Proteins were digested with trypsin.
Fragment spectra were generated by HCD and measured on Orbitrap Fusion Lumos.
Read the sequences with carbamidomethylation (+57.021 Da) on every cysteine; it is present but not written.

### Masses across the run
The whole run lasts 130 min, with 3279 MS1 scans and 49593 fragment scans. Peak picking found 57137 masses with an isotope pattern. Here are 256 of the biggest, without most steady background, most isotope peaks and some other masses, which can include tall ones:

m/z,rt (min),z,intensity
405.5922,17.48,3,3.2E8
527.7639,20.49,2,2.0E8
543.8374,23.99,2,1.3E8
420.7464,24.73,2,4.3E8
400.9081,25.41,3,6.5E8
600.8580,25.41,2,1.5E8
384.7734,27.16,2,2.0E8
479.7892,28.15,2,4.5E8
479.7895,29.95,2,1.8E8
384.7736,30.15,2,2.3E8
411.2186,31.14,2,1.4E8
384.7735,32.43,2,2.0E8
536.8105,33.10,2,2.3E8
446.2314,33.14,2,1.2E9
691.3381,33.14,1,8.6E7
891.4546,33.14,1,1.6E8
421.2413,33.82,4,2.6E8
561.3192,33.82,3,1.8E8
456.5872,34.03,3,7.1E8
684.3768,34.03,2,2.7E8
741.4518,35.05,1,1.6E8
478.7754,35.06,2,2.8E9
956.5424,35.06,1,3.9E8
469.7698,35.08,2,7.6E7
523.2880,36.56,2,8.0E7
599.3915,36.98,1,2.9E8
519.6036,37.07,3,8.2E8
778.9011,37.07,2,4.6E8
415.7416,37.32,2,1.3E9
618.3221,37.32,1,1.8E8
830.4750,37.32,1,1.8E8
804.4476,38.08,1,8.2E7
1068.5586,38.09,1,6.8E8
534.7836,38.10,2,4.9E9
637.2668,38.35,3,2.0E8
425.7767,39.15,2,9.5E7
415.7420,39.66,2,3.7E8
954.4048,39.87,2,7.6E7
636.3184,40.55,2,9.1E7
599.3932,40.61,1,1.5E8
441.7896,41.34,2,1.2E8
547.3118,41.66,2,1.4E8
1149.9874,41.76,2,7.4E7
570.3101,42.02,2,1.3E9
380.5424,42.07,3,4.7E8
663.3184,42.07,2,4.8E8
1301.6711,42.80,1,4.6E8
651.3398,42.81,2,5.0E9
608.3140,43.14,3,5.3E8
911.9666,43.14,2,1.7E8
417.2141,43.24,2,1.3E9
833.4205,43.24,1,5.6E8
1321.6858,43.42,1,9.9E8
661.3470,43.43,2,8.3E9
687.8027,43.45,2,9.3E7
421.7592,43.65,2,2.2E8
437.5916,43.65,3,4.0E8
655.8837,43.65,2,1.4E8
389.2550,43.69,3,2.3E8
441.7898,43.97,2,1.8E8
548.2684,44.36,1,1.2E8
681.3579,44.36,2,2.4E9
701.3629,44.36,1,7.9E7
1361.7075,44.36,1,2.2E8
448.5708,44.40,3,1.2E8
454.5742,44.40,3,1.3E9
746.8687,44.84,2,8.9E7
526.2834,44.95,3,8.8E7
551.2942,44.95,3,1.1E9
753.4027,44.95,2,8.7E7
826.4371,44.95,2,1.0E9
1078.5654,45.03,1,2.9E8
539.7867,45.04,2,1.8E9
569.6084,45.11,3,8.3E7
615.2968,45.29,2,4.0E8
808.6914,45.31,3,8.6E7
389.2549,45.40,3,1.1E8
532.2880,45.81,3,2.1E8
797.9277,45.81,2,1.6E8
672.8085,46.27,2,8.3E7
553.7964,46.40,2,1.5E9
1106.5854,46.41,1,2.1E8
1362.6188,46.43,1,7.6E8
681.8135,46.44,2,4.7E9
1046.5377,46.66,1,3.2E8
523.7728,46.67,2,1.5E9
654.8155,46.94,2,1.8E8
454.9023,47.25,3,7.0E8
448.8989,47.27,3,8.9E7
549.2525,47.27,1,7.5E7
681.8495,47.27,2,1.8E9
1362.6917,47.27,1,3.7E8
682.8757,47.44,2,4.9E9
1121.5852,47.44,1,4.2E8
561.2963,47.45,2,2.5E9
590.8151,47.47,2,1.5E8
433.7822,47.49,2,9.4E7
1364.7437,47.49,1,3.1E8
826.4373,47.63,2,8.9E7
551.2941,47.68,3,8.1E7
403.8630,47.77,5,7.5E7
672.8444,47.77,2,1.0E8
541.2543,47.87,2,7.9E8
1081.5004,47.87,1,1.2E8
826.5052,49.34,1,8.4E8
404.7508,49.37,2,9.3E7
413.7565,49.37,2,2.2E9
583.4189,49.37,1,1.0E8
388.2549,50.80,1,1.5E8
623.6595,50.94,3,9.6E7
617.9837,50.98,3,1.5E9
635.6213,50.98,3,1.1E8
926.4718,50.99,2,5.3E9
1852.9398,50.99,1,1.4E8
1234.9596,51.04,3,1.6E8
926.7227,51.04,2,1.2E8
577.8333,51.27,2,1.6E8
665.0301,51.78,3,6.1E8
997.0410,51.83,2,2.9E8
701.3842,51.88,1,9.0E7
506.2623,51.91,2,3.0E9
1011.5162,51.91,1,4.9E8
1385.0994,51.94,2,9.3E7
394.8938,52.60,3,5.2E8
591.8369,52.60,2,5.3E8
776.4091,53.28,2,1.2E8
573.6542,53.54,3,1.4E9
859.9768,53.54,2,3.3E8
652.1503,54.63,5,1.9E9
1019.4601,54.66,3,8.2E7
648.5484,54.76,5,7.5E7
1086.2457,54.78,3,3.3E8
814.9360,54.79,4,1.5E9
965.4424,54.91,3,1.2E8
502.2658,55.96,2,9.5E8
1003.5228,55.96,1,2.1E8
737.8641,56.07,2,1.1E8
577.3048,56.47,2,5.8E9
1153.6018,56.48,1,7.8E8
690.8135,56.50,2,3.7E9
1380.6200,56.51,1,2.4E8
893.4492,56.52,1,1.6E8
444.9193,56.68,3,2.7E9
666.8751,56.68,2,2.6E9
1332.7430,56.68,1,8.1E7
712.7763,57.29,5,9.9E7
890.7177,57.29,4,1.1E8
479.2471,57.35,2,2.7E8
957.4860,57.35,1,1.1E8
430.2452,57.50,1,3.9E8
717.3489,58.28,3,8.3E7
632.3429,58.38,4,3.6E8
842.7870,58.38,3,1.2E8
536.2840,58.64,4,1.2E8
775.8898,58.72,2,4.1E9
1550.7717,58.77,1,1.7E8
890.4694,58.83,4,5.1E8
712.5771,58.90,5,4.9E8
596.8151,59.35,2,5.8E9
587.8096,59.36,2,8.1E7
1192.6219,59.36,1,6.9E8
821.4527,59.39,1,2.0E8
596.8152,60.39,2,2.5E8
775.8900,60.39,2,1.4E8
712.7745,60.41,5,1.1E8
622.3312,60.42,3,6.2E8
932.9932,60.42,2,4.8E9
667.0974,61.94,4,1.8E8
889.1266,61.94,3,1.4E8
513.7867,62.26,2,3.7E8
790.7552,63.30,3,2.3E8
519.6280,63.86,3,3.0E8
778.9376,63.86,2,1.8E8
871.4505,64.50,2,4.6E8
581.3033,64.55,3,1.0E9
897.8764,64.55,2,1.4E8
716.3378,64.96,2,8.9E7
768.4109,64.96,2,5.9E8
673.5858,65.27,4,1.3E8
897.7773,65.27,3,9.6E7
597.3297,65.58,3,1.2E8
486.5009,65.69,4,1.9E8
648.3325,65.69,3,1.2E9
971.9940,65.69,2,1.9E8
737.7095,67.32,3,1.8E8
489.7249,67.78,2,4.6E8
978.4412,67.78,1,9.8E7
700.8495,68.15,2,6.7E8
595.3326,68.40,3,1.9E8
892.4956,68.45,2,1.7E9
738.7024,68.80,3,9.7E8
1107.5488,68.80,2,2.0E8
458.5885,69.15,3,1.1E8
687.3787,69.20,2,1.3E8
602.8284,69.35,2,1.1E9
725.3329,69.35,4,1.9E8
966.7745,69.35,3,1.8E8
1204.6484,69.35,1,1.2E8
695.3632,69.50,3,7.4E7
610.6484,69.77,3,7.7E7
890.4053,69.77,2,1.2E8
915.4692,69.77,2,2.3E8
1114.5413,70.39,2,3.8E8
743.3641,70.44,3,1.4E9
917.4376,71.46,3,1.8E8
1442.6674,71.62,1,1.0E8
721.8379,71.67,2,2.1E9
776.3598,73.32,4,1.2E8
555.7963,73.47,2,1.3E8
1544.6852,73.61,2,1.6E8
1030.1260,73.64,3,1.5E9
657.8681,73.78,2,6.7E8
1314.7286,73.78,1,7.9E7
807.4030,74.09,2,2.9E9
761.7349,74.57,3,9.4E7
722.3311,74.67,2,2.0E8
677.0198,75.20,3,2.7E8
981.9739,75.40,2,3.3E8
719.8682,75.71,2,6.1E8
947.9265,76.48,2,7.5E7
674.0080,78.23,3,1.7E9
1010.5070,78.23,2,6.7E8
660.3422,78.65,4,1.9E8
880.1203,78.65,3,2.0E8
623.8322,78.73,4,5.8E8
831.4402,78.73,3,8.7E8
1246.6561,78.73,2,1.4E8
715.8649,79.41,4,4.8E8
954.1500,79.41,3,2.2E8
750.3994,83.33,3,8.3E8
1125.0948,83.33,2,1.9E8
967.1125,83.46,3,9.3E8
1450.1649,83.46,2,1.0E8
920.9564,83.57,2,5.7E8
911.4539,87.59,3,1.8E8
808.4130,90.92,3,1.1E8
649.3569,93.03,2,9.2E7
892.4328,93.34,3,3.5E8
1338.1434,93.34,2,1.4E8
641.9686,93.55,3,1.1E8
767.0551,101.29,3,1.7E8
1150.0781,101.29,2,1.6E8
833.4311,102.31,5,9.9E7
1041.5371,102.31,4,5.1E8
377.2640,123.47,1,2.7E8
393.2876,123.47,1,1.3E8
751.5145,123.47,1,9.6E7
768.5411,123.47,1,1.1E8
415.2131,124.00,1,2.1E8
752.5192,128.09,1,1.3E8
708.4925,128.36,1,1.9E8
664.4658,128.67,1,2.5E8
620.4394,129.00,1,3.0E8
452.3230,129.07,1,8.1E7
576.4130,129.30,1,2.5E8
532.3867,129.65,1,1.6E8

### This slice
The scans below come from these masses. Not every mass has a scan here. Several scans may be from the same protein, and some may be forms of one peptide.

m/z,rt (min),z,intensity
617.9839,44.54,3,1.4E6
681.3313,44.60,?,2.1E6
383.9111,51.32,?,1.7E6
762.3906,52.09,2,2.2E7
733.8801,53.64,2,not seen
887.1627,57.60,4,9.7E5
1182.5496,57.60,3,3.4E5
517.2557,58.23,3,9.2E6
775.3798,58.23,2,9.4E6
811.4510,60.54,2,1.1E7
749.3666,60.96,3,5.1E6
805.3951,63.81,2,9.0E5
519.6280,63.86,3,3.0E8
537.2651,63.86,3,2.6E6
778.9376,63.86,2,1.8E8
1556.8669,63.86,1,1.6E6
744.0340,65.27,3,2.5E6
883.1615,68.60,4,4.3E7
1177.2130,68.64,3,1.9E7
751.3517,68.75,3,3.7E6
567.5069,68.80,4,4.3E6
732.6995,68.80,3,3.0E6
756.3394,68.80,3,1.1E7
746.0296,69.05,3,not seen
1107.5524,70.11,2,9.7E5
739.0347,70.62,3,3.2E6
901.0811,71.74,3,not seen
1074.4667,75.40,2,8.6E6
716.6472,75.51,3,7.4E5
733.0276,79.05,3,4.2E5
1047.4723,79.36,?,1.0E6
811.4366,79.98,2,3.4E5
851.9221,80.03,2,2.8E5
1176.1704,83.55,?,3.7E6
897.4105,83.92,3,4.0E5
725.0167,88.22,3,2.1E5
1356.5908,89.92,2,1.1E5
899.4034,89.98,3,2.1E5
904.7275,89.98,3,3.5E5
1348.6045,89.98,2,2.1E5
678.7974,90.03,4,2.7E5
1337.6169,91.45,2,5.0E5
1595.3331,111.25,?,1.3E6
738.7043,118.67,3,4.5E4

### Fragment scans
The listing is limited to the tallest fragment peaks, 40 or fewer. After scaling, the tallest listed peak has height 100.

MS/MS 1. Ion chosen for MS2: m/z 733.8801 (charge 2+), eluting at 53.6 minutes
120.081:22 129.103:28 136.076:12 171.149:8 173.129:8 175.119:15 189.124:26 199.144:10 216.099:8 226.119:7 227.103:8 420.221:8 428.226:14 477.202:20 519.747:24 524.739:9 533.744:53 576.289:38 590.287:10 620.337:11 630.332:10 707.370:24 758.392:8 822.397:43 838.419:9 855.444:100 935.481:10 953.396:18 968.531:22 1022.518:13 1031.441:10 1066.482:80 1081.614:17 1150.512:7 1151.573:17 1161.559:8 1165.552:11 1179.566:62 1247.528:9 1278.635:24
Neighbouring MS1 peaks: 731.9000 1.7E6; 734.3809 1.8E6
Proposed sequence: LPETGTHDSAGLVVA
Match probability: 55%
Assignments: y2 189.124, internal SAG 216.099, b11-H2O(2+) 524.739, b11(2+) 533.744, b12(2+) 590.287, b11 1066.482, a12 1151.573, b12-H2O 1161.559, b12 1179.566, b13 1278.635

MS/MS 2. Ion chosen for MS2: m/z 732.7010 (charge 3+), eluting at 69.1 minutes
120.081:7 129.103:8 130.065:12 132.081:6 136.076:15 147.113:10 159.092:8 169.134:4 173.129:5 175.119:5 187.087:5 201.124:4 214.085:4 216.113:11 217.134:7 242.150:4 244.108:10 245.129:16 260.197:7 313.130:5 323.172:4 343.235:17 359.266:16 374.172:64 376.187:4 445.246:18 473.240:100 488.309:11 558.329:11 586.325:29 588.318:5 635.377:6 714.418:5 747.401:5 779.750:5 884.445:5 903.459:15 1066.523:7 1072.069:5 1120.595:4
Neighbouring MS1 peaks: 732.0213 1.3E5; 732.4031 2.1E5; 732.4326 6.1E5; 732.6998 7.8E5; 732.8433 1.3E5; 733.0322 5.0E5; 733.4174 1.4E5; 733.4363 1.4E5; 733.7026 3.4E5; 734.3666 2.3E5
Proposed sequence: GWSVLQAD[Dehydrated]KYYPNEGYPVK
Match probability: 30%
Other possibilities: GWS[Dehydrated]VLQADKYYPNEGYPVK 10%
Assignments for the first candidate: y1-H2O 129.103, imm(Y) 136.076, y1 147.113, imm(W) 159.092, a2 216.113, b2 244.108, b3-H2O 313.130, y3 343.235, y8 903.459, y9 1066.523

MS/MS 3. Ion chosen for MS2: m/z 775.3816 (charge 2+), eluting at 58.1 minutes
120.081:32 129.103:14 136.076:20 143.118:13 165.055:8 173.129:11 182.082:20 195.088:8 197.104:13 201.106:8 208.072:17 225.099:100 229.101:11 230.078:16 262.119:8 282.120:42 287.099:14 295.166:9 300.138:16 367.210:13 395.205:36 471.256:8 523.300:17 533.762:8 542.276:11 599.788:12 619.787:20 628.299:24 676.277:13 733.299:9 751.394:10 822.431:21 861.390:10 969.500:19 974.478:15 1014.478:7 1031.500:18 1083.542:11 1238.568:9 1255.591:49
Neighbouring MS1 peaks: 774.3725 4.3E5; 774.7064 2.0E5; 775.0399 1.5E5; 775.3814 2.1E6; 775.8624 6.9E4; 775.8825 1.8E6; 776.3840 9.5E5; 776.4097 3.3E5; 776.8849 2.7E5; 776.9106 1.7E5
Proposed sequence: SHGLKPMAFNDGIY
Match probability: 99%
Assignments: imm(F) 120.081, imm(Y) 136.076, y1 182.082, internal HG 195.088, a2 197.104, internal PM-CO 201.106, b2 225.099, internal PM 229.101, internal ND 230.078, internal FN 262.119, b3 282.120, internal NDG 287.099, y2 295.166, internal PMA 300.138, a4 367.210, b4 395.205, b5 523.300, b10-NH3(2+) 533.762, b10(2+) 542.276, b11(2+) 599.788, b12-NH3(2+) 619.787, b12(2+) 628.299, internal PMAFND 676.277, b7 751.394, b8 822.431, b9 969.500, b10 1083.542, b12-NH3 1238.568, b12 1255.591

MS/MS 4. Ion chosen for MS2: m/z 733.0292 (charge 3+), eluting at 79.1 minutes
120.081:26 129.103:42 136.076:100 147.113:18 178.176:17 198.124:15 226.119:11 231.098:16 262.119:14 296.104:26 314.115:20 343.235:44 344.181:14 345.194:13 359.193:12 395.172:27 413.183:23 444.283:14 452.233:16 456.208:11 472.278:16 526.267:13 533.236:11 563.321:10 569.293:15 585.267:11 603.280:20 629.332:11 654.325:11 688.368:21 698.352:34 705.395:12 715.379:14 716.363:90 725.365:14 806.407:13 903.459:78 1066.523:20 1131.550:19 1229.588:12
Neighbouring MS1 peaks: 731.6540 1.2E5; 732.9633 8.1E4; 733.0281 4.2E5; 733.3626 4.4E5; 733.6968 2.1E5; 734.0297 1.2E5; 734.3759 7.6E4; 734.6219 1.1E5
Proposed sequence: no confident match

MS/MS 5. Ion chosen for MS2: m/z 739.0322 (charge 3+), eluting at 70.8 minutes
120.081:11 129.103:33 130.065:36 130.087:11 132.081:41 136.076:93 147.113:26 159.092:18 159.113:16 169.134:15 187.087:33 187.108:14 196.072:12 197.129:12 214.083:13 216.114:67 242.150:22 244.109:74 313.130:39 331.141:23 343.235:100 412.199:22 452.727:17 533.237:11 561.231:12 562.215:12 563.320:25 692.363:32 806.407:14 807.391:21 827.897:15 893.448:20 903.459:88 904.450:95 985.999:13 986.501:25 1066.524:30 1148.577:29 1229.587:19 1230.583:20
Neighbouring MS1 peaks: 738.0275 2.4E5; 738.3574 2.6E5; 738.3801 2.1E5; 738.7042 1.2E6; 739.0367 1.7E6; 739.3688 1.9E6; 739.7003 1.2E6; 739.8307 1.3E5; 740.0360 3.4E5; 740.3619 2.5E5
Proposed sequence: GWSVLQADKYYPN[Deamidated]EGYPVK
Match probability: 35%
Other possibilities: GWSVLQ[Deamidated]ADKYYPNEGYPVK 30%; GWSVLQADKYYPNEGYPVK selected as M+1 25%
Assignments for the first candidate: y1-H2O 129.103, y1-NH3 130.087, imm(Y) 136.076, y1 147.113, imm(W) 159.092, internal SV-CO 159.113, internal PV-CO 169.134, internal SV 187.108, internal PV 197.129, a2 216.114, internal LQ 242.150, b2 244.109, b3-H2O 313.130, b3 331.141, y3 343.235, b4-H2O 412.199, y8(2+) 452.727, internal PN[Deamidated]EGY 562.215, y5 563.320, y6 692.363, y7 807.391, y14-H2O(2+) 827.897, y15(2+) 893.448, y8 904.450, b10 1148.577

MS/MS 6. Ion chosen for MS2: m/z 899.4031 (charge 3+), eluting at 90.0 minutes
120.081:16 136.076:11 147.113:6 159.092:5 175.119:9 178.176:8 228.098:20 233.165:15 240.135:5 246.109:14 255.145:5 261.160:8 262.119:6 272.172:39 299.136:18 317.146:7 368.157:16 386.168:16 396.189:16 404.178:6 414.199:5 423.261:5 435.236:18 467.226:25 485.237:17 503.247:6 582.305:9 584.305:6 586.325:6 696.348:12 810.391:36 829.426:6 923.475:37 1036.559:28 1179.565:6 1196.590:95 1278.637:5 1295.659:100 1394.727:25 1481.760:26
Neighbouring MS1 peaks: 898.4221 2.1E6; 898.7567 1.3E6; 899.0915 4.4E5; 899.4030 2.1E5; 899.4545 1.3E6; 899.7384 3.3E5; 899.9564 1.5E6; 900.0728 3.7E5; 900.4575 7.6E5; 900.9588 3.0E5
Proposed sequence: IFNFGTDEYANDATSAQGWYYLK and a sodium ion in place of a proton (+21.982 Da), position not fixed by the fragments
Match probability: 40%
Assignments: imm(F) 120.081, imm(Y) 136.076, y1 147.113, imm(W) 159.092, a2 233.165, b2 261.160, y3 423.261, y4 586.325, y6 829.426

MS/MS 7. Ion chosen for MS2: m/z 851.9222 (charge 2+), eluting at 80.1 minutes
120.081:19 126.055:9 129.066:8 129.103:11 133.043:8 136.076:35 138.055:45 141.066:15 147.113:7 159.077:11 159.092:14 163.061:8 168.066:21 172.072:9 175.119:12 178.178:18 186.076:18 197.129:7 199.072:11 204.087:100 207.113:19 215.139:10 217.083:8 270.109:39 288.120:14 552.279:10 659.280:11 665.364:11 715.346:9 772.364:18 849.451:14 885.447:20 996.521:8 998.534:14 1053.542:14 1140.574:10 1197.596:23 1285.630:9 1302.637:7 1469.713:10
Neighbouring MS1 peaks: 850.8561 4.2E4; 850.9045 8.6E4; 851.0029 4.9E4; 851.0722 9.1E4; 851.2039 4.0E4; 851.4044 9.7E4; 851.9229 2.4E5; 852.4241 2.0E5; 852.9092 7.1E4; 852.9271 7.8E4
Proposed sequence: ASELGYSDVHLLLGND
Match probability: 75%
Other possibilities: DTAEQRALEEQEKR 5%
Assignments for the first candidate: imm(Y) 136.076, b2-H2O 141.066, b2 159.077, b3-H2O 270.109, b3 288.120, b12 1285.630, y12 1302.637

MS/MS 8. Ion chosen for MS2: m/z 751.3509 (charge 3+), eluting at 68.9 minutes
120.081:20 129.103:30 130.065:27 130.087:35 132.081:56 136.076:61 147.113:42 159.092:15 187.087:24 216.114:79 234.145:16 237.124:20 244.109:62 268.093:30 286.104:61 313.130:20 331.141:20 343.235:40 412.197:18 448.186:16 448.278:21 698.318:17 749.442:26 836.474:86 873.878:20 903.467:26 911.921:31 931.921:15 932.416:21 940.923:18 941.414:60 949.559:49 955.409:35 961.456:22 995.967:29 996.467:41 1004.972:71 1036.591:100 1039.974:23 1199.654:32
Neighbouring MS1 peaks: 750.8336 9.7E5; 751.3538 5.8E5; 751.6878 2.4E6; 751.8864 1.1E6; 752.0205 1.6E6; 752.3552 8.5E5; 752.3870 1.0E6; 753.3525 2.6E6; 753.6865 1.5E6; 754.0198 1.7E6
Proposed sequence: GWSVLQADKYYPNEGYPVK + a calcium ion in place of two protons (+37.947 Da) (site open)
Match probability: 40%
Assignments: y1-H2O 129.103, y1-NH3 130.087, imm(Y) 136.076, y1 147.113, imm(W) 159.092, a2 216.114, b2 244.109, b3-H2O 313.130, b3 331.141, y3 343.235, b4-H2O 412.197, b15(2+) 873.878, y8 903.467, y15(2+) 911.921, b16(2+) 955.409, y16(2+) 961.456, y17-H2O(2+) 995.967, y17-NH3(2+) 996.467, y17(2+) 1004.972

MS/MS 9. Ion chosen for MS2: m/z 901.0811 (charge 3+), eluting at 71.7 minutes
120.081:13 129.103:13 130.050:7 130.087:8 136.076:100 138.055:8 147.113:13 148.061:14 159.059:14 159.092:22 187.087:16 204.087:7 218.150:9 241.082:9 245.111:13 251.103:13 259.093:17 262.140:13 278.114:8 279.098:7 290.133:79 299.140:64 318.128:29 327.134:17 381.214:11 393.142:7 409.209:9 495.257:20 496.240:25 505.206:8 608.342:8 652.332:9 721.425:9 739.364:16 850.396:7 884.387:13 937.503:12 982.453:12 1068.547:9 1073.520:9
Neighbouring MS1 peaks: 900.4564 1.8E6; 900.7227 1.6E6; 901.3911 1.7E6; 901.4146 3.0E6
Proposed sequence: YYNDPNGNHLTESQMTDLINYAK
Match probability: 90%
Assignments: y1-H2O 129.103, y1-NH3 130.087, imm(Y) 136.076, y1 147.113, y2 218.150, internal YN 278.114, a2 299.140, internal TES 318.128, b2 327.134, y3 381.214, internal YND 393.142, y4 495.257, y5 608.342, y6 721.425, y8 937.503, y9 1068.547, y19(2+) 1073.520

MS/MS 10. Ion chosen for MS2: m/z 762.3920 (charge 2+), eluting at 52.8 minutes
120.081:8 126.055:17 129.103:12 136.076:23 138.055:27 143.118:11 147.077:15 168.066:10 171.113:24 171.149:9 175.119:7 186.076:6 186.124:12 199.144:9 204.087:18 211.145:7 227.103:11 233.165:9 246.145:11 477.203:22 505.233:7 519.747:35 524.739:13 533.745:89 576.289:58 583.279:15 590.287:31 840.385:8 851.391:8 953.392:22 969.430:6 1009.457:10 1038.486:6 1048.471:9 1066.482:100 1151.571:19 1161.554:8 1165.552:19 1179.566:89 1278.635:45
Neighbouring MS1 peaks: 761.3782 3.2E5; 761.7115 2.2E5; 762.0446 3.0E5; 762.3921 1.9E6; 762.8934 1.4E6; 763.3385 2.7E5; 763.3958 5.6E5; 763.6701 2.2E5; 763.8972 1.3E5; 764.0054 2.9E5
Proposed sequence: LPETGTHDSAGLVVAG
Match probability: 90%
Assignments: internal GL-CO 143.118, y2 147.077, internal GL 171.113, internal VV-CO 171.149, internal VV 199.144, b2 211.145, internal PE 227.103, y3 246.145, b10(2+) 505.233, b11-H2O(2+) 524.739, b11(2+) 533.745, b12(2+) 590.287, b8 851.391, b10 1009.457, a11 1038.486, b11-H2O 1048.471, b11 1066.482, a12 1151.571, b12-H2O 1161.554, b12 1179.566, b13 1278.635

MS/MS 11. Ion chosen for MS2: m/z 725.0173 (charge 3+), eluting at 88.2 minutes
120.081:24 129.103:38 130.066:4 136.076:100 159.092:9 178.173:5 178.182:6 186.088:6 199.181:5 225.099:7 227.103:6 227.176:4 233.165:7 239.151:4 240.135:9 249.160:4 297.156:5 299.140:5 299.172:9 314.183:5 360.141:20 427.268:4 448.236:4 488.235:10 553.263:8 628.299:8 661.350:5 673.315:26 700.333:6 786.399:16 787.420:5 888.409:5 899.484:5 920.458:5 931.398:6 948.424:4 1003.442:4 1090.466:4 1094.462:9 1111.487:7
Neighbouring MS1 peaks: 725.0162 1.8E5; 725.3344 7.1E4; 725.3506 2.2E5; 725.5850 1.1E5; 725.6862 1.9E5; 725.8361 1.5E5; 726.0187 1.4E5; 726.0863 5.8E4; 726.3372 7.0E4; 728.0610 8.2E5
Proposed sequence: FLNTNGDWYYILGQKPED
Match probability: 90%
Assignments: imm(F) 120.081, imm(Y) 136.076, imm(W) 159.092, internal GQ 186.088, internal IL-CO 199.181, internal PE 227.103, internal IL 227.176, a2 233.165, internal LGQ 299.172, internal GQK 314.183, y3 360.141, internal LGQK 427.268, y4 488.235, y6 673.315, y7 786.399, y8 899.484, b8-NH3 931.398, b8 948.424, b9-NH3 1094.462, b9 1111.487

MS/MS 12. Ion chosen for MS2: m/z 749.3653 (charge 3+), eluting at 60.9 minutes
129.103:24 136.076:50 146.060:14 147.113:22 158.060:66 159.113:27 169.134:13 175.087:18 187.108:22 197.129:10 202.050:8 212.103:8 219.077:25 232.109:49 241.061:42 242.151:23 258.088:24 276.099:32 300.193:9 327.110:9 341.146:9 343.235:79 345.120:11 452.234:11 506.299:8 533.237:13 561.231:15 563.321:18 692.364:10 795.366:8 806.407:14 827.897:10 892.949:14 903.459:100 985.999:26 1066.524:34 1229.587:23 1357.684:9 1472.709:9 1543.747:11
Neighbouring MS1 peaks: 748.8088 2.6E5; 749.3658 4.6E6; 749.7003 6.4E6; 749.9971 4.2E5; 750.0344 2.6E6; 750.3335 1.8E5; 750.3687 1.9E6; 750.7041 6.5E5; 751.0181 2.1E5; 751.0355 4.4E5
Proposed sequence: GW[Dioxidation]SVLQADKYYPNEGYPVK
Match probability: 85%
Assignments: y1-H2O 129.103, imm(Y) 136.076, y1 147.113, internal SV-CO 159.113, internal PV-CO 169.134, internal SV 187.108, internal PV 197.129, internal PN 212.103, internal LQ 242.151, b2-H2O 258.088, b2 276.099, internal SVL 300.193, internal PNE 341.146, y3 343.235, b3-H2O 345.120, y8(2+) 452.234, y4 506.299, internal PNEGY 561.231, y5 563.321, y6 692.364, y7 806.407, y14-NH3(2+) 827.897, y15(2+) 892.949, y8 903.459, y17(2+) 985.999, y9 1066.524, y10 1229.587, y11 1357.684, y12 1472.709, y13 1543.747

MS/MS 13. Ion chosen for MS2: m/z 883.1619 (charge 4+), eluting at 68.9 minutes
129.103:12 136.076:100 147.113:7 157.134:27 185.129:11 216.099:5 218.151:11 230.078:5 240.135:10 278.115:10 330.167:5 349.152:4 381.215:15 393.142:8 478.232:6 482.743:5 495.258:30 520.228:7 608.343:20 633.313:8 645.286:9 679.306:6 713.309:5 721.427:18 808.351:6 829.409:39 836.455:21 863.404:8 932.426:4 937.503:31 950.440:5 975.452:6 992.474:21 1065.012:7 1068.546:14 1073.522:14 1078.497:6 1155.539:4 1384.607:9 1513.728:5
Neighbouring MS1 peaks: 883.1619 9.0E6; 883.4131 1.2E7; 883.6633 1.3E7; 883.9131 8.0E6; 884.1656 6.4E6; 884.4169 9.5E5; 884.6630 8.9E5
Compared with scan 9, this peptide measures about 828.40 Da heavier. The peaks in common include that scan's y2, y3, y4, y5, y6, y8, y9 and y19(2+). Shifted by that mass: scan 9's b2 to 1155.539 (b10 here).
Proposed sequence: AIEKGTNDYYNDPNGNHLTESQMTDLINYAK
Match probability: 99%
Assignments: y1-H2O 129.103, imm(Y) 136.076, y1 147.113, a2 157.134, b2 185.129, internal TN 216.099, y2 218.151, internal ND 230.078, internal YN 278.115, internal TDL 330.167, internal NYA 349.152, y3 381.215, internal NDY 393.142, y4-NH3 478.232, y4 495.258, internal PNGNH 520.228, y5 608.343, y11-H2O(2+) 633.313, y6 721.427, b8 829.409, y7 836.455, y8 937.503, b9-NH3 975.452, b9 992.474, y19-NH3(2+) 1065.012, y9 1068.546, y19(2+) 1073.522, b10 1155.539, b12 1384.607, y13 1513.728

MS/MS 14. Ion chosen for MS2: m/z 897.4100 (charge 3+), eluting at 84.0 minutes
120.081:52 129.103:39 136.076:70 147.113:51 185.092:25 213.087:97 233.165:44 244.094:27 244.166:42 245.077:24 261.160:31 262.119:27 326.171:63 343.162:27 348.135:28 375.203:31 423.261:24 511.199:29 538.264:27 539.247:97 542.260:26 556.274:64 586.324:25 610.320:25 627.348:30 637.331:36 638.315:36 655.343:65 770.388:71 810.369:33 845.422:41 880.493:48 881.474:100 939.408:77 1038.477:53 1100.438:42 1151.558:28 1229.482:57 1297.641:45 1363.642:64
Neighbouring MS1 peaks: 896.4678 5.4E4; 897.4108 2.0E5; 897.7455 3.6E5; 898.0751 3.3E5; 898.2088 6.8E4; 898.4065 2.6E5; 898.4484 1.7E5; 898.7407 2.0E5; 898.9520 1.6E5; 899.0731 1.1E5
Proposed sequence: IFNFGTDEYANDATSAQGW[Oxidation]YYLK
Match probability: 40%
Assignments: imm(F) 120.081, y1-H2O 129.103, imm(Y) 136.076, y1 147.113, a2 233.165, b2 261.160, b3 375.203, y3 423.261, y4 586.324, y6 845.422

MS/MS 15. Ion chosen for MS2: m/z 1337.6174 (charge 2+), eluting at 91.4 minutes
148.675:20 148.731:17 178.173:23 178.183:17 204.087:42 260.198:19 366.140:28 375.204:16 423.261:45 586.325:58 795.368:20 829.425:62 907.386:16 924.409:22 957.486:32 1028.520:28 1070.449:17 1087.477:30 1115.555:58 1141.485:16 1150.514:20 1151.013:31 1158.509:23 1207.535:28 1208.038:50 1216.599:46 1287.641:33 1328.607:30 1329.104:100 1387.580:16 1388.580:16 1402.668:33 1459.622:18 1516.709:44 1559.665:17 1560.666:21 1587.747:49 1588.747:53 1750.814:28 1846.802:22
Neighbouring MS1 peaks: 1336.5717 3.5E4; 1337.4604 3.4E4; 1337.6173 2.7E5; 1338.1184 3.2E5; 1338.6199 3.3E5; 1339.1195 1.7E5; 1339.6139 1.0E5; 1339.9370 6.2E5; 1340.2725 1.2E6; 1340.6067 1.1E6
Proposed sequence: IFNFGTDEYANDATSAQGWYYLK
Match probability: 99%
Assignments: y2 260.198, b3 375.204, y3 423.261, y4 586.325, b7 795.368, y6 829.425, b8-NH3 907.386, b8 924.409, y7 957.486, y8 1028.520, b9-NH3 1070.449, b9 1087.477, y9 1115.555, b10-NH3 1141.485, y20(2+) 1150.514, y20(2+) isotope 1151.013, b10 1158.509, y21(2+) 1207.535, y21(2+) isotope 1208.038, y10 1216.599, y11 1287.641, p-H2O(2+) 1328.607, p-NH3(2+) 1329.104, b12 1387.580, b12 isotope 1388.580, y12 1402.668, y13 1516.709, b14 1559.665, b14 isotope 1560.666, y14 1587.747, y14 isotope 1588.747, y15 1750.814

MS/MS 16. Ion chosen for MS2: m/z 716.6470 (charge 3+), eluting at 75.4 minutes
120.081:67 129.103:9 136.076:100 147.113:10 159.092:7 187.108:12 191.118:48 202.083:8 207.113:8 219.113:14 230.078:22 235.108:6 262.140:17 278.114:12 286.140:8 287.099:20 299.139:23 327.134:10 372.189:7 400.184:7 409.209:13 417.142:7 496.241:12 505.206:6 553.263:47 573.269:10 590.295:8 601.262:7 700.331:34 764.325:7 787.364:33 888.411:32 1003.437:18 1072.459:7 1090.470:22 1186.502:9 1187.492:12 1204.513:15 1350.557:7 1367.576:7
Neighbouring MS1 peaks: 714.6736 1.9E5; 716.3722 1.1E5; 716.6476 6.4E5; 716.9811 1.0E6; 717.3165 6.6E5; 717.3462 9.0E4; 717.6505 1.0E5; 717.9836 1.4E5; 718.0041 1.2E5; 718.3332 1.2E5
Proposed sequence: AFNDGIYYNSDTSFGSFDK
Match probability: 99%
Assignments: imm(F) 120.081, y1-H2O 129.103, imm(Y) 136.076, y1 147.113, a2 191.118, internal NS 202.083, internal SF-CO 207.113, b2 219.113, internal ND 230.078, internal SF 235.108, y2 262.140, internal YN 278.114, internal DGI 286.140, internal NDG 287.099, internal YY-CO 299.139, internal YY 327.134, internal NDGI 400.184, y3 409.209, y4 496.241, b5 505.206, y5 553.263, b6-NH3 601.262, y6 700.331, b7-NH3 764.325, y7 787.364, y8 888.411, y9 1003.437, y10-H2O 1072.459, y10 1090.470, y11-H2O 1186.502, y11-NH3 1187.492, y11 1204.513, y12-NH3 1350.557, y12 1367.576

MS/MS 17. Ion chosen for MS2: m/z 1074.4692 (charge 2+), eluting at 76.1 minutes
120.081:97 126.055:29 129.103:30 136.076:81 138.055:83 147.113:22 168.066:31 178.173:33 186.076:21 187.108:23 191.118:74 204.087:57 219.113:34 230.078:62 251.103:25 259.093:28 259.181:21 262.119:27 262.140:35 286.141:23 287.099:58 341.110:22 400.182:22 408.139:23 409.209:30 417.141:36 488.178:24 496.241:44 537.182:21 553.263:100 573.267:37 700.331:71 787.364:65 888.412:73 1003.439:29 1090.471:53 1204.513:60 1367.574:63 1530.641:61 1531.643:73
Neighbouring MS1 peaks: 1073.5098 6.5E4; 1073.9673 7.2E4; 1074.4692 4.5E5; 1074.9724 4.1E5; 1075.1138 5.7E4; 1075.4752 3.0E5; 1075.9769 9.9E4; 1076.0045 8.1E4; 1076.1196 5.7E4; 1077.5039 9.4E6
Same neutral mass as scan 16, in a different charge state. Shared peaks include that scan's y5, y6, y7, y8, y9, y10, y11 and y12.
Proposed sequence: AFNDGIYYNSDTSFGSFDK
Match probability: 99%
Assignments: imm(F) 120.081, y1-H2O 129.103, imm(Y) 136.076, y1 147.113, a2 191.118, b2 219.113, internal ND 230.078, internal FN 262.119, y2 262.140, internal DGI 286.141, internal NDG 287.099, internal NDGI 400.182, y3 409.209, b5-NH3 488.178, y4 496.241, y5 553.263, y6 700.331, y7 787.364, y8 888.412, y9 1003.439, y10 1090.471, y11 1204.513, y12 1367.574, y13 1530.641, y13 isotope 1531.643

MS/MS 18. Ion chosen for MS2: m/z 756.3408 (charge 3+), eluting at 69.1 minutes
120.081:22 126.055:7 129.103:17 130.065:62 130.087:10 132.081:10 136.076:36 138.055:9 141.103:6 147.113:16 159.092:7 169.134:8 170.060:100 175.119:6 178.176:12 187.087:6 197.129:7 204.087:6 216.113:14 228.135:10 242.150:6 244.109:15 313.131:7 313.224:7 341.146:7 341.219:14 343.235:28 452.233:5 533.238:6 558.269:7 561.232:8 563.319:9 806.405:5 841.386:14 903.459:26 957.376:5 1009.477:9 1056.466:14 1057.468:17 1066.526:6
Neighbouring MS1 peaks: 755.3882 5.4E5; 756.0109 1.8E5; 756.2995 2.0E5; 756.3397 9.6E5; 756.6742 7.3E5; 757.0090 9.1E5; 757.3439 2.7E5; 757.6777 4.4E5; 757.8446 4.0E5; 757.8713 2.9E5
Proposed sequence: GWSVLQADKYYPNEGYPVK, carrying an iron(III) ion in place of three protons (+52.911 Da) at an undetermined site
Match probability: 40%
Assignments: y1-H2O 129.103, y1-NH3 130.087, imm(Y) 136.076, y1 147.113, imm(W) 159.092, a2 216.113, b2 244.109, b3-H2O 313.131, internal PNE 341.146, internal VLQ 341.219, y3 343.235, y8(2+) 452.233, internal PNEGY 561.232, y5 563.319, y7 806.405, y8 903.459, y9 1066.526

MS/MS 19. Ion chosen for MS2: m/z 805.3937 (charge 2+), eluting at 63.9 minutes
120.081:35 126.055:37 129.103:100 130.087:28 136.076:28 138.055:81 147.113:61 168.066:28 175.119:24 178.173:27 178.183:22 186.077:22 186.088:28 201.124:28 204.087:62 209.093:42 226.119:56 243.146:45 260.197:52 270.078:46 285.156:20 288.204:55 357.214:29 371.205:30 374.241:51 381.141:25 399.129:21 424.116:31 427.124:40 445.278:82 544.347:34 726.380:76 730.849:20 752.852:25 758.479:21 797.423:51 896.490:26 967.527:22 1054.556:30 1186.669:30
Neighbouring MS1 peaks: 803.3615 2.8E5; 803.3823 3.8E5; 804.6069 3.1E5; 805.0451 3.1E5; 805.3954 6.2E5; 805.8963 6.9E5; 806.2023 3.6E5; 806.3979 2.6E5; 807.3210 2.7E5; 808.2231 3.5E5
Proposed sequence: NKQAELDTLVANLK + an iron(III) ion in place of three protons (+52.911 Da) (site open)
Match probability: 90%
Assignments: y1-H2O 129.103, y1-NH3 130.087, y1 147.113, b2-NH3 226.119, b2 243.146, y2 260.197, internal VAN 285.156, y3-NH3 357.214, b3 371.205, y3 374.241, y4 445.278, y5 544.347, y7 758.479

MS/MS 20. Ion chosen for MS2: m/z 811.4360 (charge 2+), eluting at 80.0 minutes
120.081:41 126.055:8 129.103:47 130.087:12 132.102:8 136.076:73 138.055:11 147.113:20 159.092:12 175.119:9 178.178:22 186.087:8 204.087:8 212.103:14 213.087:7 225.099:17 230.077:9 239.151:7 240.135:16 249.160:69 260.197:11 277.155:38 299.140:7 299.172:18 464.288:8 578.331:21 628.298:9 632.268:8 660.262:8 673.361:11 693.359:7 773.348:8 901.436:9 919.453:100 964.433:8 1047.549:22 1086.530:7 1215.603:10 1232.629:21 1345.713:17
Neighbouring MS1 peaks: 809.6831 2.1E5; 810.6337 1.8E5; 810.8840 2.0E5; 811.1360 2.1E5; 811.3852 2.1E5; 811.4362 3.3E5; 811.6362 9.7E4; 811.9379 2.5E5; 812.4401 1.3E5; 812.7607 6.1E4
Proposed sequence: YILGQKPEDGGGFLK
Match probability: 99%
Assignments: imm(F) 120.081, y1-H2O 129.103, y1-NH3 130.087, imm(Y) 136.076, y1 147.113, internal GQ 186.087, internal DGG 230.077, a2 249.160, y2 260.197, b2 277.155, internal LGQ 299.172, y4 464.288, y6 578.331, y13(2+) 673.361, y7 693.359, y9-H2O 901.436, y9 919.453, y10 1047.549, b12 1215.603, y12 1232.629, y13 1345.713

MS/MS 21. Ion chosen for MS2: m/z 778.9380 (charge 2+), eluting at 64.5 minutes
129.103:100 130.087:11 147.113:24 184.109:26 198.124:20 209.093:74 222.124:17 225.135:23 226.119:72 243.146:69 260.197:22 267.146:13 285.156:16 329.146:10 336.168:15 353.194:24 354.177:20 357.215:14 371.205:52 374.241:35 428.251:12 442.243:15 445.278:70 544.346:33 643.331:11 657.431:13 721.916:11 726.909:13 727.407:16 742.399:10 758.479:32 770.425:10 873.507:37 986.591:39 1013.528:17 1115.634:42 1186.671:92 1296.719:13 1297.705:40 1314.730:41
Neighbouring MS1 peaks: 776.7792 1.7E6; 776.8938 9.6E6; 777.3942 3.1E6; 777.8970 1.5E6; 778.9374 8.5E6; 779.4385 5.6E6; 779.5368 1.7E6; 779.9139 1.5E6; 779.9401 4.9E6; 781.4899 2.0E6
Relative to scan 19, this peptide measures about 52.91 Da lighter. The peaks in common include scan 19's b2, b3, y1, y2, y3, y4, y5 and y7.
Proposed sequence: NKQAELDTLVANLK
Match probability: 99%
Assignments: y1-H2O 129.103, y1-NH3 130.087, y1 147.113, b2-H2O 225.135, b2-NH3 226.119, b2 243.146, y2 260.197, internal VAN 285.156, internal QAE 329.146, b3-H2O 353.194, b3-NH3 354.177, y3-NH3 357.215, b3 371.205, y3 374.241, y4-NH3 428.251, b4 442.243, y4 445.278, y5 544.346, y6 657.431, y13(2+) 721.916, y7 758.479, p-NH3(2+) 770.425, y8 873.507, y9 986.591, b9 1013.528, y10 1115.634, y11 1186.671, y12-H2O 1296.719, y12-NH3 1297.705, y12 1314.730

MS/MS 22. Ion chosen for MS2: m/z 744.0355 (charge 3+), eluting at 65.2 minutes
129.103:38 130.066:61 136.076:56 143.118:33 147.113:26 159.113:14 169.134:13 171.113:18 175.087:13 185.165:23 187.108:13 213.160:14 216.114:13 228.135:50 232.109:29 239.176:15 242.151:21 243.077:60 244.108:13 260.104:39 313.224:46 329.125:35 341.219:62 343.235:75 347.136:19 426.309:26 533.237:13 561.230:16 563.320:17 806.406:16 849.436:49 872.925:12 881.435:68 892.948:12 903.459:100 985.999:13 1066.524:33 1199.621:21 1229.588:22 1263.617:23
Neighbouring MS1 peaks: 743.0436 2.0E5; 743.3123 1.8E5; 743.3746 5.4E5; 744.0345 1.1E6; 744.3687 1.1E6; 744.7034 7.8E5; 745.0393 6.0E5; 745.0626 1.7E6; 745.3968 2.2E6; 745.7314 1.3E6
Relative to scan 12, this peptide measures about 15.99 Da lighter. Recurring here: scan 12's y3, y5, y7, y8, y9, y10, y15(2+) and y17(2+). Shifted by that mass: that scan's b2 to 260.104.
Proposed sequence: GW[Oxidation]SVLQADKYYPNEGYPVK
Match probability: 75%
Assignments: y1-H2O 129.103, imm(Y) 136.076, y1 147.113, a2 232.109, b2 260.104, b3-H2O 329.125, internal VLQ 341.219, y3 343.235, b3 347.136, internal PNEGY 561.230, y5 563.320, y7 806.406, y15(2+) 892.948, y8 903.459, y17(2+) 985.999, y9 1066.524, y10 1229.588

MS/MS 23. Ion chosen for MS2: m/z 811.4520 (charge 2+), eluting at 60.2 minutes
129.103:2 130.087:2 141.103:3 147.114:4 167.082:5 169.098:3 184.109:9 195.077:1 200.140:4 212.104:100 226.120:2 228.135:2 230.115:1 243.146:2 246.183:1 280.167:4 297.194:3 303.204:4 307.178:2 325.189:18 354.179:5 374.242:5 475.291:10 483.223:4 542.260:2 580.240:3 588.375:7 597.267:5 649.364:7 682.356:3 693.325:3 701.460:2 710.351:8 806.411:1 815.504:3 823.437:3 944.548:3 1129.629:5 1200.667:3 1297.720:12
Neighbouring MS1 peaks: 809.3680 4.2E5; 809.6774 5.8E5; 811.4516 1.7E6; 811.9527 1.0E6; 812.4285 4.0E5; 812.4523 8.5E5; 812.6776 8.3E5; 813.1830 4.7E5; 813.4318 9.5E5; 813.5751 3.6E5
Proposed sequence: PNLPAGQENIITAGVK
Match probability: 99%
Assignments: y1-H2O 129.103, y1-NH3 130.087, internal PA-CO 141.103, y1 147.114, internal PA 169.098, a2 184.109, b2-NH3 195.077, internal NL-CO 200.140, b2 212.104, internal PAG 226.120, internal NL 228.135, internal TAG 230.115, y2 246.183, a3 297.194, y3 303.204, b3-H2O 307.178, b3 325.189, internal PAGQ 354.179, y4 374.242, y5 475.291, internal PAGQE 483.223, y6 588.375, internal PAGQEN 597.267, y13(2+) 649.364, y7 701.460, y8 815.504, y9 944.548, y11 1129.629, y12 1200.667, y13 1297.720

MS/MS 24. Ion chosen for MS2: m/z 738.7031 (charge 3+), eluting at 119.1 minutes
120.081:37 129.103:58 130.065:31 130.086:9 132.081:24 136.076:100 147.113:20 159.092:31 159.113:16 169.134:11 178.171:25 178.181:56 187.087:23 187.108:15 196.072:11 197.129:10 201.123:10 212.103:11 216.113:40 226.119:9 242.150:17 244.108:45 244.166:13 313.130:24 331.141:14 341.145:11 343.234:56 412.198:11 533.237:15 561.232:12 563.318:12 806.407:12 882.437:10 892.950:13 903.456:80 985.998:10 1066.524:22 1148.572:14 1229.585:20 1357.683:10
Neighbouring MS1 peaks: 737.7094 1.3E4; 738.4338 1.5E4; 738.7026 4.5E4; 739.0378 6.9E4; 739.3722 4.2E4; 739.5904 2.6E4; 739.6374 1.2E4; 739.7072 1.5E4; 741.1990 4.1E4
Compared with scan 12, the neutral mass is about 31.99 Da lighter. Shared peaks include that scan's y5, y7, y8, y9, y10, y11, y15(2+) and y17(2+). Shifted by that mass: that scan's b2 to 244.108.
Proposed sequence: GWSVLQADKYYPNEGYPVK
Match probability: 99%
Assignments: y1-H2O 129.103, y1-NH3 130.086, imm(Y) 136.076, y1 147.113, imm(W) 159.092, internal SV-CO 159.113, internal PV-CO 169.134, internal SV 187.108, internal PV 197.129, internal PN 212.103, a2 216.113, internal LQ 242.150, b2 244.108, b3-H2O 313.130, b3 331.141, internal PNE 341.145, y3 343.234, b4-H2O 412.198, internal PNEGY 561.232, y5 563.318, y7 806.407, y15(2+) 892.950, y8 903.456, y17(2+) 985.998, y9 1066.524, b10 1148.572, y10 1229.585, y11 1357.683

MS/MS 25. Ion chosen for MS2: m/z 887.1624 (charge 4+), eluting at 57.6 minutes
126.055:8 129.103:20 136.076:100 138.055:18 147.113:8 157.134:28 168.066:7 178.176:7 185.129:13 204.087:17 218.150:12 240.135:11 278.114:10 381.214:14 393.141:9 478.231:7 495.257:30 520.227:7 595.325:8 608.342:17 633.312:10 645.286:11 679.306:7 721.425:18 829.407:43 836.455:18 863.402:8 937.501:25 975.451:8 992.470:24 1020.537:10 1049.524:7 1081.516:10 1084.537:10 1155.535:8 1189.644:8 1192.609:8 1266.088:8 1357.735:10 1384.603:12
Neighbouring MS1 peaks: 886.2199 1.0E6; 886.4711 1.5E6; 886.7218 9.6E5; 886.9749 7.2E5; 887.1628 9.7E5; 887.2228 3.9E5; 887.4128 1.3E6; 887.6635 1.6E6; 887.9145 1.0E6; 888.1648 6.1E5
Against scan 13, this peptide measures about 16.00 Da heavier. Recurring here: scan 13's y1, y2, y3, y4, y5, y6, y7 and y8. Moved by the same mass, divided by the ion's charge: that scan's y9 to 1084.537, y19(2+) to 1081.516.
Proposed sequence: AIEKGTNDYYNDPNGNHLTESQM[Oxidation]TDLINYAK
Match probability: 90%
Assignments: y1-H2O 129.103, imm(Y) 136.076, y1 147.113, a2 157.134, b2 185.129, y2 218.150, internal YN 278.114, y3 381.214, internal NDY 393.141, y4-NH3 478.231, y4 495.257, internal PNGNH 520.227, y5 608.342, internal PNGNHL 633.312, y6 721.425, b8 829.407, y7 836.455, y8 937.501, b9-NH3 975.451, b9 992.470, y9-CH4SO 1020.537, y19(2+) 1081.516, y9 1084.537, b10 1155.535, b12 1384.603

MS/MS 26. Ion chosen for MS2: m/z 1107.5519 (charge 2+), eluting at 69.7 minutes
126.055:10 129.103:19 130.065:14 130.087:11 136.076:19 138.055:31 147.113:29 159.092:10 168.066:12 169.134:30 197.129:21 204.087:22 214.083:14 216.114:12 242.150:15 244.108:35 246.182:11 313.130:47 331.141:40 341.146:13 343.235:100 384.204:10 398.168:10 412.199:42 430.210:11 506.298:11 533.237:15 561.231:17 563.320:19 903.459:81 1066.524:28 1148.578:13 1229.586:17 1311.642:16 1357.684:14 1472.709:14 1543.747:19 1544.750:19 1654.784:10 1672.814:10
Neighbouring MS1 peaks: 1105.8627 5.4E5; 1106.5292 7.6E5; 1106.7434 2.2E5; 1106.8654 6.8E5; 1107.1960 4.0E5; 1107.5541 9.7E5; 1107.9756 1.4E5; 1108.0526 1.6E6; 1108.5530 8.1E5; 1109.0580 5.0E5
The same neutral mass as scan 24, at another charge, but 49 min earlier. Recurring here: that scan's b10, y1, y3, y5, y8, y9, y10 and y11.
Proposed sequence: GWSVLQADKYYPNEGYPVK
Match probability: 99%
Assignments: y1-H2O 129.103, y1-NH3 130.087, imm(Y) 136.076, y1 147.113, imm(W) 159.092, internal PV-CO 169.134, internal PV 197.129, a2 216.114, internal LQ 242.150, b2 244.108, y2 246.182, b3-H2O 313.130, b3 331.141, internal PNE 341.146, y3 343.235, internal PNEG 398.168, b4-H2O 412.199, b4 430.210, y4 506.298, internal PNEGY 561.231, y5 563.320, y8 903.459, y9 1066.524, b10 1148.578, y10 1229.586, b11 1311.642, y11 1357.684, y12 1472.709, y13 1543.747, y13 isotope 1544.750, y14-NH3 1654.784

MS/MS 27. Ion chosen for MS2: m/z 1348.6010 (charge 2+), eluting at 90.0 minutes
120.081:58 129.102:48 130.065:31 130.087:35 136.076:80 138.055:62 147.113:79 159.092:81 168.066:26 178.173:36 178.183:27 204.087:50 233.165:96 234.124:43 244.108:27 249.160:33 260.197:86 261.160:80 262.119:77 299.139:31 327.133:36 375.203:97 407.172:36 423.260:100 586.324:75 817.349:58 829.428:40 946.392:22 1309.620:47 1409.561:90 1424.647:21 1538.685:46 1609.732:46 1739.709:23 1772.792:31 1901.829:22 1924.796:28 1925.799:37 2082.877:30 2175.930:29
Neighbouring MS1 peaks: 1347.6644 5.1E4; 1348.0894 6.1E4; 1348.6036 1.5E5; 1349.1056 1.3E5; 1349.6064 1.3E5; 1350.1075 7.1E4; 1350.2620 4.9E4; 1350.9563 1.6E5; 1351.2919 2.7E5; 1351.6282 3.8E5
Relative to scan 15, this peptide measures about 21.97 Da heavier. Recurring here: that scan's b3, y2, y3, y4 and y6. Shifted by that mass: that scan's b12 to 1409.561, y12 to 1424.647, y13 to 1538.685, y14 to 1609.732, y15 to 1772.792.
Proposed sequence: IFNFGTDEYANDATSAQGWYYLK with a sodium ion in place of a proton (+21.982 Da) (unlocalised)
Match probability: 90%
Assignments: imm(F) 120.081, y1-H2O 129.102, y1-NH3 130.087, imm(Y) 136.076, y1 147.113, imm(W) 159.092, a2 233.165, internal FN-CO 234.124, internal GW 244.108, y2 260.197, b2 261.160, internal FN 262.119, internal YY-CO 299.139, internal YY 327.133, b3 375.203, internal GWY 407.172, y3 423.260, y4 586.324, y6 829.428, b12 1409.561, y12 1424.647, y13 1538.685, y14 1609.732, b16 1739.709, y15 1772.792, y16 1901.829, b18 1924.796, b18 isotope 1925.799

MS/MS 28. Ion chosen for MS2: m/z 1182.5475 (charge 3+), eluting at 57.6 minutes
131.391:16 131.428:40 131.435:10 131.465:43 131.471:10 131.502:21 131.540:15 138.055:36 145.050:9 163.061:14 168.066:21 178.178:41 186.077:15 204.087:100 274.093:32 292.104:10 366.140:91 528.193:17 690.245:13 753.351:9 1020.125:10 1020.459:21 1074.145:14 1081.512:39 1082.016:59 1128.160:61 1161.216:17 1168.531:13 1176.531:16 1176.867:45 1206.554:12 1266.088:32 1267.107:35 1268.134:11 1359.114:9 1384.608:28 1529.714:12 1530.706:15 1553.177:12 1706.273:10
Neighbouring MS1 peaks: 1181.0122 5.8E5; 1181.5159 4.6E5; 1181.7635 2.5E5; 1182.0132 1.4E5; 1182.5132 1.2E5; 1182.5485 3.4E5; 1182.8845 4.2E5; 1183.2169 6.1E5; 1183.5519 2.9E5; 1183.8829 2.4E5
Against scan 13, the neutral mass is about 16.00 Da heavier. The peaks in common include scan 13's b12. Shifted by that mass, divided by the ion's charge: scan 13's y13 to 1529.714, y19(2+) to 1081.512.
Proposed sequence: AIEKGTNDYYNDPNGNHLTESQM[Oxidation]TDLINYAK
Match probability: 60%
Assignments: y19(2+) 1081.512, y19(2+) isotope 1082.016, p-CH4SO(3+) 1161.216, p-H2O(3+) 1176.531, p-NH3(3+) 1176.867, y23(2+) 1359.114, b12 1384.608, y13 1529.714, y13 isotope 1530.706

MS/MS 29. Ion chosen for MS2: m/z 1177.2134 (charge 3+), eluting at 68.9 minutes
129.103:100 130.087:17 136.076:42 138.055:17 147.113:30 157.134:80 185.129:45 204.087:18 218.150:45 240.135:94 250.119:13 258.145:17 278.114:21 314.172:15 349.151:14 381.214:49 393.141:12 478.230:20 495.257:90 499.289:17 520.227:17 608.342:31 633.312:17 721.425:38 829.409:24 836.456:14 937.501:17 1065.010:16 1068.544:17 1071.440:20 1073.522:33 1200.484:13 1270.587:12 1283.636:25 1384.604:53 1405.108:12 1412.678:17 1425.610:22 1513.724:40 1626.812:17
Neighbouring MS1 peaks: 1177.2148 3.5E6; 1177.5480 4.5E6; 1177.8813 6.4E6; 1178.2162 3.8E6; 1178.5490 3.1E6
Same neutral mass as scan 13, at another charge and at about the same time. Shared peaks include that scan's y4, y5, y6, y7, y8, y9, y13 and y19(2+).
Proposed sequence: AIEKGTNDYYNDPNGNHLTESQMTDLINYAK
Match probability: 99%
Assignments: y1-H2O 129.103, y1-NH3 130.087, imm(Y) 136.076, y1 147.113, a2 157.134, b2 185.129, y2 218.150, internal EK-H2O 240.135, internal YN-CO 250.119, internal EK 258.145, internal YN 278.114, b3 314.172, internal NYA 349.151, y3 381.214, internal NDY 393.141, y4-NH3 478.230, y4 495.257, b5 499.289, internal PNGNH 520.227, y5 608.342, y11-H2O(2+) 633.312, y6 721.425, b8 829.409, y7 836.456, y8 937.501, y19-NH3(2+) 1065.010, y9 1068.544, y19(2+) 1073.522, y11 1283.636, b12 1384.604, b25(2+) 1405.108, y12 1412.678, y13 1513.724, y14 1626.812

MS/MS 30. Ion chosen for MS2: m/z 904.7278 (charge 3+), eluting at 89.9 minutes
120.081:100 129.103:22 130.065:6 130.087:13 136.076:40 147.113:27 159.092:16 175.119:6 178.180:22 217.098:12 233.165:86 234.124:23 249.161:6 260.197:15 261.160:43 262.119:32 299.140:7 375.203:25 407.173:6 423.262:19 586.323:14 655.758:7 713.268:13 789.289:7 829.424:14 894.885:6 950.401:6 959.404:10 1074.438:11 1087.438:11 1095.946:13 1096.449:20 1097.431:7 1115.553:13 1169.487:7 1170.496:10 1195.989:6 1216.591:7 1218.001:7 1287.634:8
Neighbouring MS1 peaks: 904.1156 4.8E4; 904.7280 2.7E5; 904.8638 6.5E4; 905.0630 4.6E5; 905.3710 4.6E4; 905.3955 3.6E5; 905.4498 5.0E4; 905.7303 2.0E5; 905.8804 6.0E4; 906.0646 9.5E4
Compared with scan 15, the neutral mass is about 37.94 Da heavier. Recurring here: scan 15's b3, y2, y3, y4, y6, y9, y10 and y11. Moved by the same mass, divided by the ion's charge: scan 15's y20(2+) to 1169.487.
Proposed sequence: IFNFGTDEYANDATSAQGWYYLK with a calcium ion in place of two protons (+37.947 Da); the site is not settled
Match probability: 90%
Assignments: imm(F) 120.081, y1-H2O 129.103, y1-NH3 130.087, imm(Y) 136.076, y1 147.113, imm(W) 159.092, a2 233.165, internal FN-CO 234.124, y2 260.197, b2 261.160, internal FN 262.119, b3 375.203, internal GWY 407.173, y3 423.262, y4 586.323, y6 829.424, y16-H2O(2+) 950.401, y16(2+) 959.404, y19-NH3(2+) 1087.438, y19(2+) 1095.946, y19(2+) isotope 1096.449, y9 1115.553, y20(2+) 1169.487, y10 1216.591, y21-NH3(2+) 1218.001, y11 1287.634

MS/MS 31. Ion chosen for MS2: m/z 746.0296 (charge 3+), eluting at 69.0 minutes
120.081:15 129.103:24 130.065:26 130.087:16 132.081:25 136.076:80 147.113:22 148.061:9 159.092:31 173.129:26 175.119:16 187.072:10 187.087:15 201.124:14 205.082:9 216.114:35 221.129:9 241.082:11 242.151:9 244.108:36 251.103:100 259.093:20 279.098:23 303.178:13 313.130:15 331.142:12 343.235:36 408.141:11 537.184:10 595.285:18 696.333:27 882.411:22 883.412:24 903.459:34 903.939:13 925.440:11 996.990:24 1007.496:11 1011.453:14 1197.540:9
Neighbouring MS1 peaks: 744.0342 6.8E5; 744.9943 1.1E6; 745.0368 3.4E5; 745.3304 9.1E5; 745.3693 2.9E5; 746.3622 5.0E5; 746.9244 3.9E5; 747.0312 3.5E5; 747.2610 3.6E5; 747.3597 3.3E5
Proposed sequence: GWSVLQADKYYPNEGYPVK plus a sodium ion in place of a proton (+21.982 Da), site not determined
Match probability: 40%
Assignments: y1-H2O 129.103, y1-NH3 130.087, imm(Y) 136.076, y1 147.113, imm(W) 159.092, internal EG 187.072, a2 216.114, internal LQ 242.151, b2 244.108, b3-H2O 313.130, b3 331.142, y3 343.235, y8 903.459, y15(2+) 903.939, y17(2+) 996.990, b9 1007.496

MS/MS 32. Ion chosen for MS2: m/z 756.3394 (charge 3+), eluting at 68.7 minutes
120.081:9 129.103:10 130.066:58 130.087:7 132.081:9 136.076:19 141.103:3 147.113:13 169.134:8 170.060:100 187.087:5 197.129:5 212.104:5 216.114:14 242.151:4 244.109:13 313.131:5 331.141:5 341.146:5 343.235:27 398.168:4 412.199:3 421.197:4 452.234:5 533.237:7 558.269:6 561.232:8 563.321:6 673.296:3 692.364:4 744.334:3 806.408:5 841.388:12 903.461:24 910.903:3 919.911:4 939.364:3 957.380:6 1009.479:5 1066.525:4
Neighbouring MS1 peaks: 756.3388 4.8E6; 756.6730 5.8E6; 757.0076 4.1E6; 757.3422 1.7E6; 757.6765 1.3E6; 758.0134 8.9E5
Relative to scan 26, the neutral mass is about 52.91 Da heavier. Recurring here: that scan's b2, b3, y1, y3, y5, y8 and y9.
Proposed sequence: GWSVLQADKYYPNEGYPVK and an iron(III) ion in place of three protons (+52.911 Da), position not fixed by the fragments
Match probability: 90%
Assignments: y1-H2O 129.103, y1-NH3 130.087, imm(Y) 136.076, y1 147.113, a2 216.114, b2 244.109, b3-H2O 313.131, b3 331.141, internal PNE 341.146, y3 343.235, internal PNEG 398.168, b4-H2O 412.199, y8(2+) 452.234, internal PNEGY 561.232, y5 563.321, y6 692.364, y7 806.408, y8 903.461, y9 1066.525

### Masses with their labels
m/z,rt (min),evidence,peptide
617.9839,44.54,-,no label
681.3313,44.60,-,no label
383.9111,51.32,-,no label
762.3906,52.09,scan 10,LPETGTHDSAGLVVAG
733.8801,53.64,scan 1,LPETGTHDSAGLVVA (uncertain)
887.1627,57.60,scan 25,AIEKGTNDYYNDPNGNHLTESQM[Oxidation]TDLINYAK
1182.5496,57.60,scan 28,AIEKGTNDYYNDPNGNHLTESQM[Oxidation]TDLINYAK (uncertain)
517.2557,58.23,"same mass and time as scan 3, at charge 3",SHGLKPMAFNDGIY
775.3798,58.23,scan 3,SHGLKPMAFNDGIY
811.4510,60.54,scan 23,PNLPAGQENIITAGVK
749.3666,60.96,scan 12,GW[Dioxidation]SVLQADKYYPNEGYPVK
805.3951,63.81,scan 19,"NKQAELDTLVANLK plus an iron(III) ion in place of three protons (+52.911 Da), site not determined"
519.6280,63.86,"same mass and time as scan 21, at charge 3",NKQAELDTLVANLK
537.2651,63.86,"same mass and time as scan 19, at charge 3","NKQAELDTLVANLK plus an iron(III) ion in place of three protons (+52.911 Da), site not determined"
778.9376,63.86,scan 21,NKQAELDTLVANLK
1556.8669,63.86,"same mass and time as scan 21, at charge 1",NKQAELDTLVANLK
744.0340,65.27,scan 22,GW[Oxidation]SVLQADKYYPNEGYPVK (uncertain)
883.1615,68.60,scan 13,AIEKGTNDYYNDPNGNHLTESQMTDLINYAK
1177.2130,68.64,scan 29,AIEKGTNDYYNDPNGNHLTESQMTDLINYAK
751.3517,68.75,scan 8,"GWSVLQADKYYPNEGYPVK plus a calcium ion in place of two protons (+37.947 Da), site not determined (only a guess)"
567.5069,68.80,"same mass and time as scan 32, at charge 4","GWSVLQADKYYPNEGYPVK plus an iron(III) ion in place of three protons (+52.911 Da), site not determined"
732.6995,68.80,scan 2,GWSVLQAD[Dehydrated]KYYPNEGYPVK (only a guess)
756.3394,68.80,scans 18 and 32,"GWSVLQADKYYPNEGYPVK plus an iron(III) ion in place of three protons (+52.911 Da), site not determined"
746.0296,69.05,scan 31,GWSVLQADKYYPNEGYPVK + a sodium ion in place of a proton (+21.982 Da) (site open) (only a guess)
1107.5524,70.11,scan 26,GWSVLQADKYYPNEGYPVK
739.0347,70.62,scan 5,GWSVLQADKYYPN[Deamidated]EGYPVK (modification uncertain)
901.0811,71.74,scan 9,YYNDPNGNHLTESQMTDLINYAK
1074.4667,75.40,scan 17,AFNDGIYYNSDTSFGSFDK
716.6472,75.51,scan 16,AFNDGIYYNSDTSFGSFDK
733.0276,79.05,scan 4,no label
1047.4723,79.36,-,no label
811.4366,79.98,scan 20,YILGQKPEDGGGFLK
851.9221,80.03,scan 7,ASELGYSDVHLLLGND (uncertain)
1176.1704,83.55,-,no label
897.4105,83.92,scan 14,IFNFGTDEYANDATSAQGW[Oxidation]YYLK (only a guess)
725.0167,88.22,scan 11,FLNTNGDWYYILGQKPED
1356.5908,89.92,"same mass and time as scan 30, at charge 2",IFNFGTDEYANDATSAQGWYYLK with a calcium ion in place of two protons (+37.947 Da); the site is not settled
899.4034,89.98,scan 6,IFNFGTDEYANDATSAQGWYYLK + a sodium ion in place of a proton (+21.982 Da) (site open) (only a guess)
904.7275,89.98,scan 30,IFNFGTDEYANDATSAQGWYYLK with a calcium ion in place of two protons (+37.947 Da); the site is not settled
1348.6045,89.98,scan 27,IFNFGTDEYANDATSAQGWYYLK with a sodium ion in place of a proton (+21.982 Da); the site is not settled
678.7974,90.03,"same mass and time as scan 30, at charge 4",IFNFGTDEYANDATSAQGWYYLK with a calcium ion in place of two protons (+37.947 Da) (unlocalised)
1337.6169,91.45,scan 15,IFNFGTDEYANDATSAQGWYYLK
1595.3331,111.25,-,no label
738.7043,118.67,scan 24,GWSVLQADKYYPNEGYPVK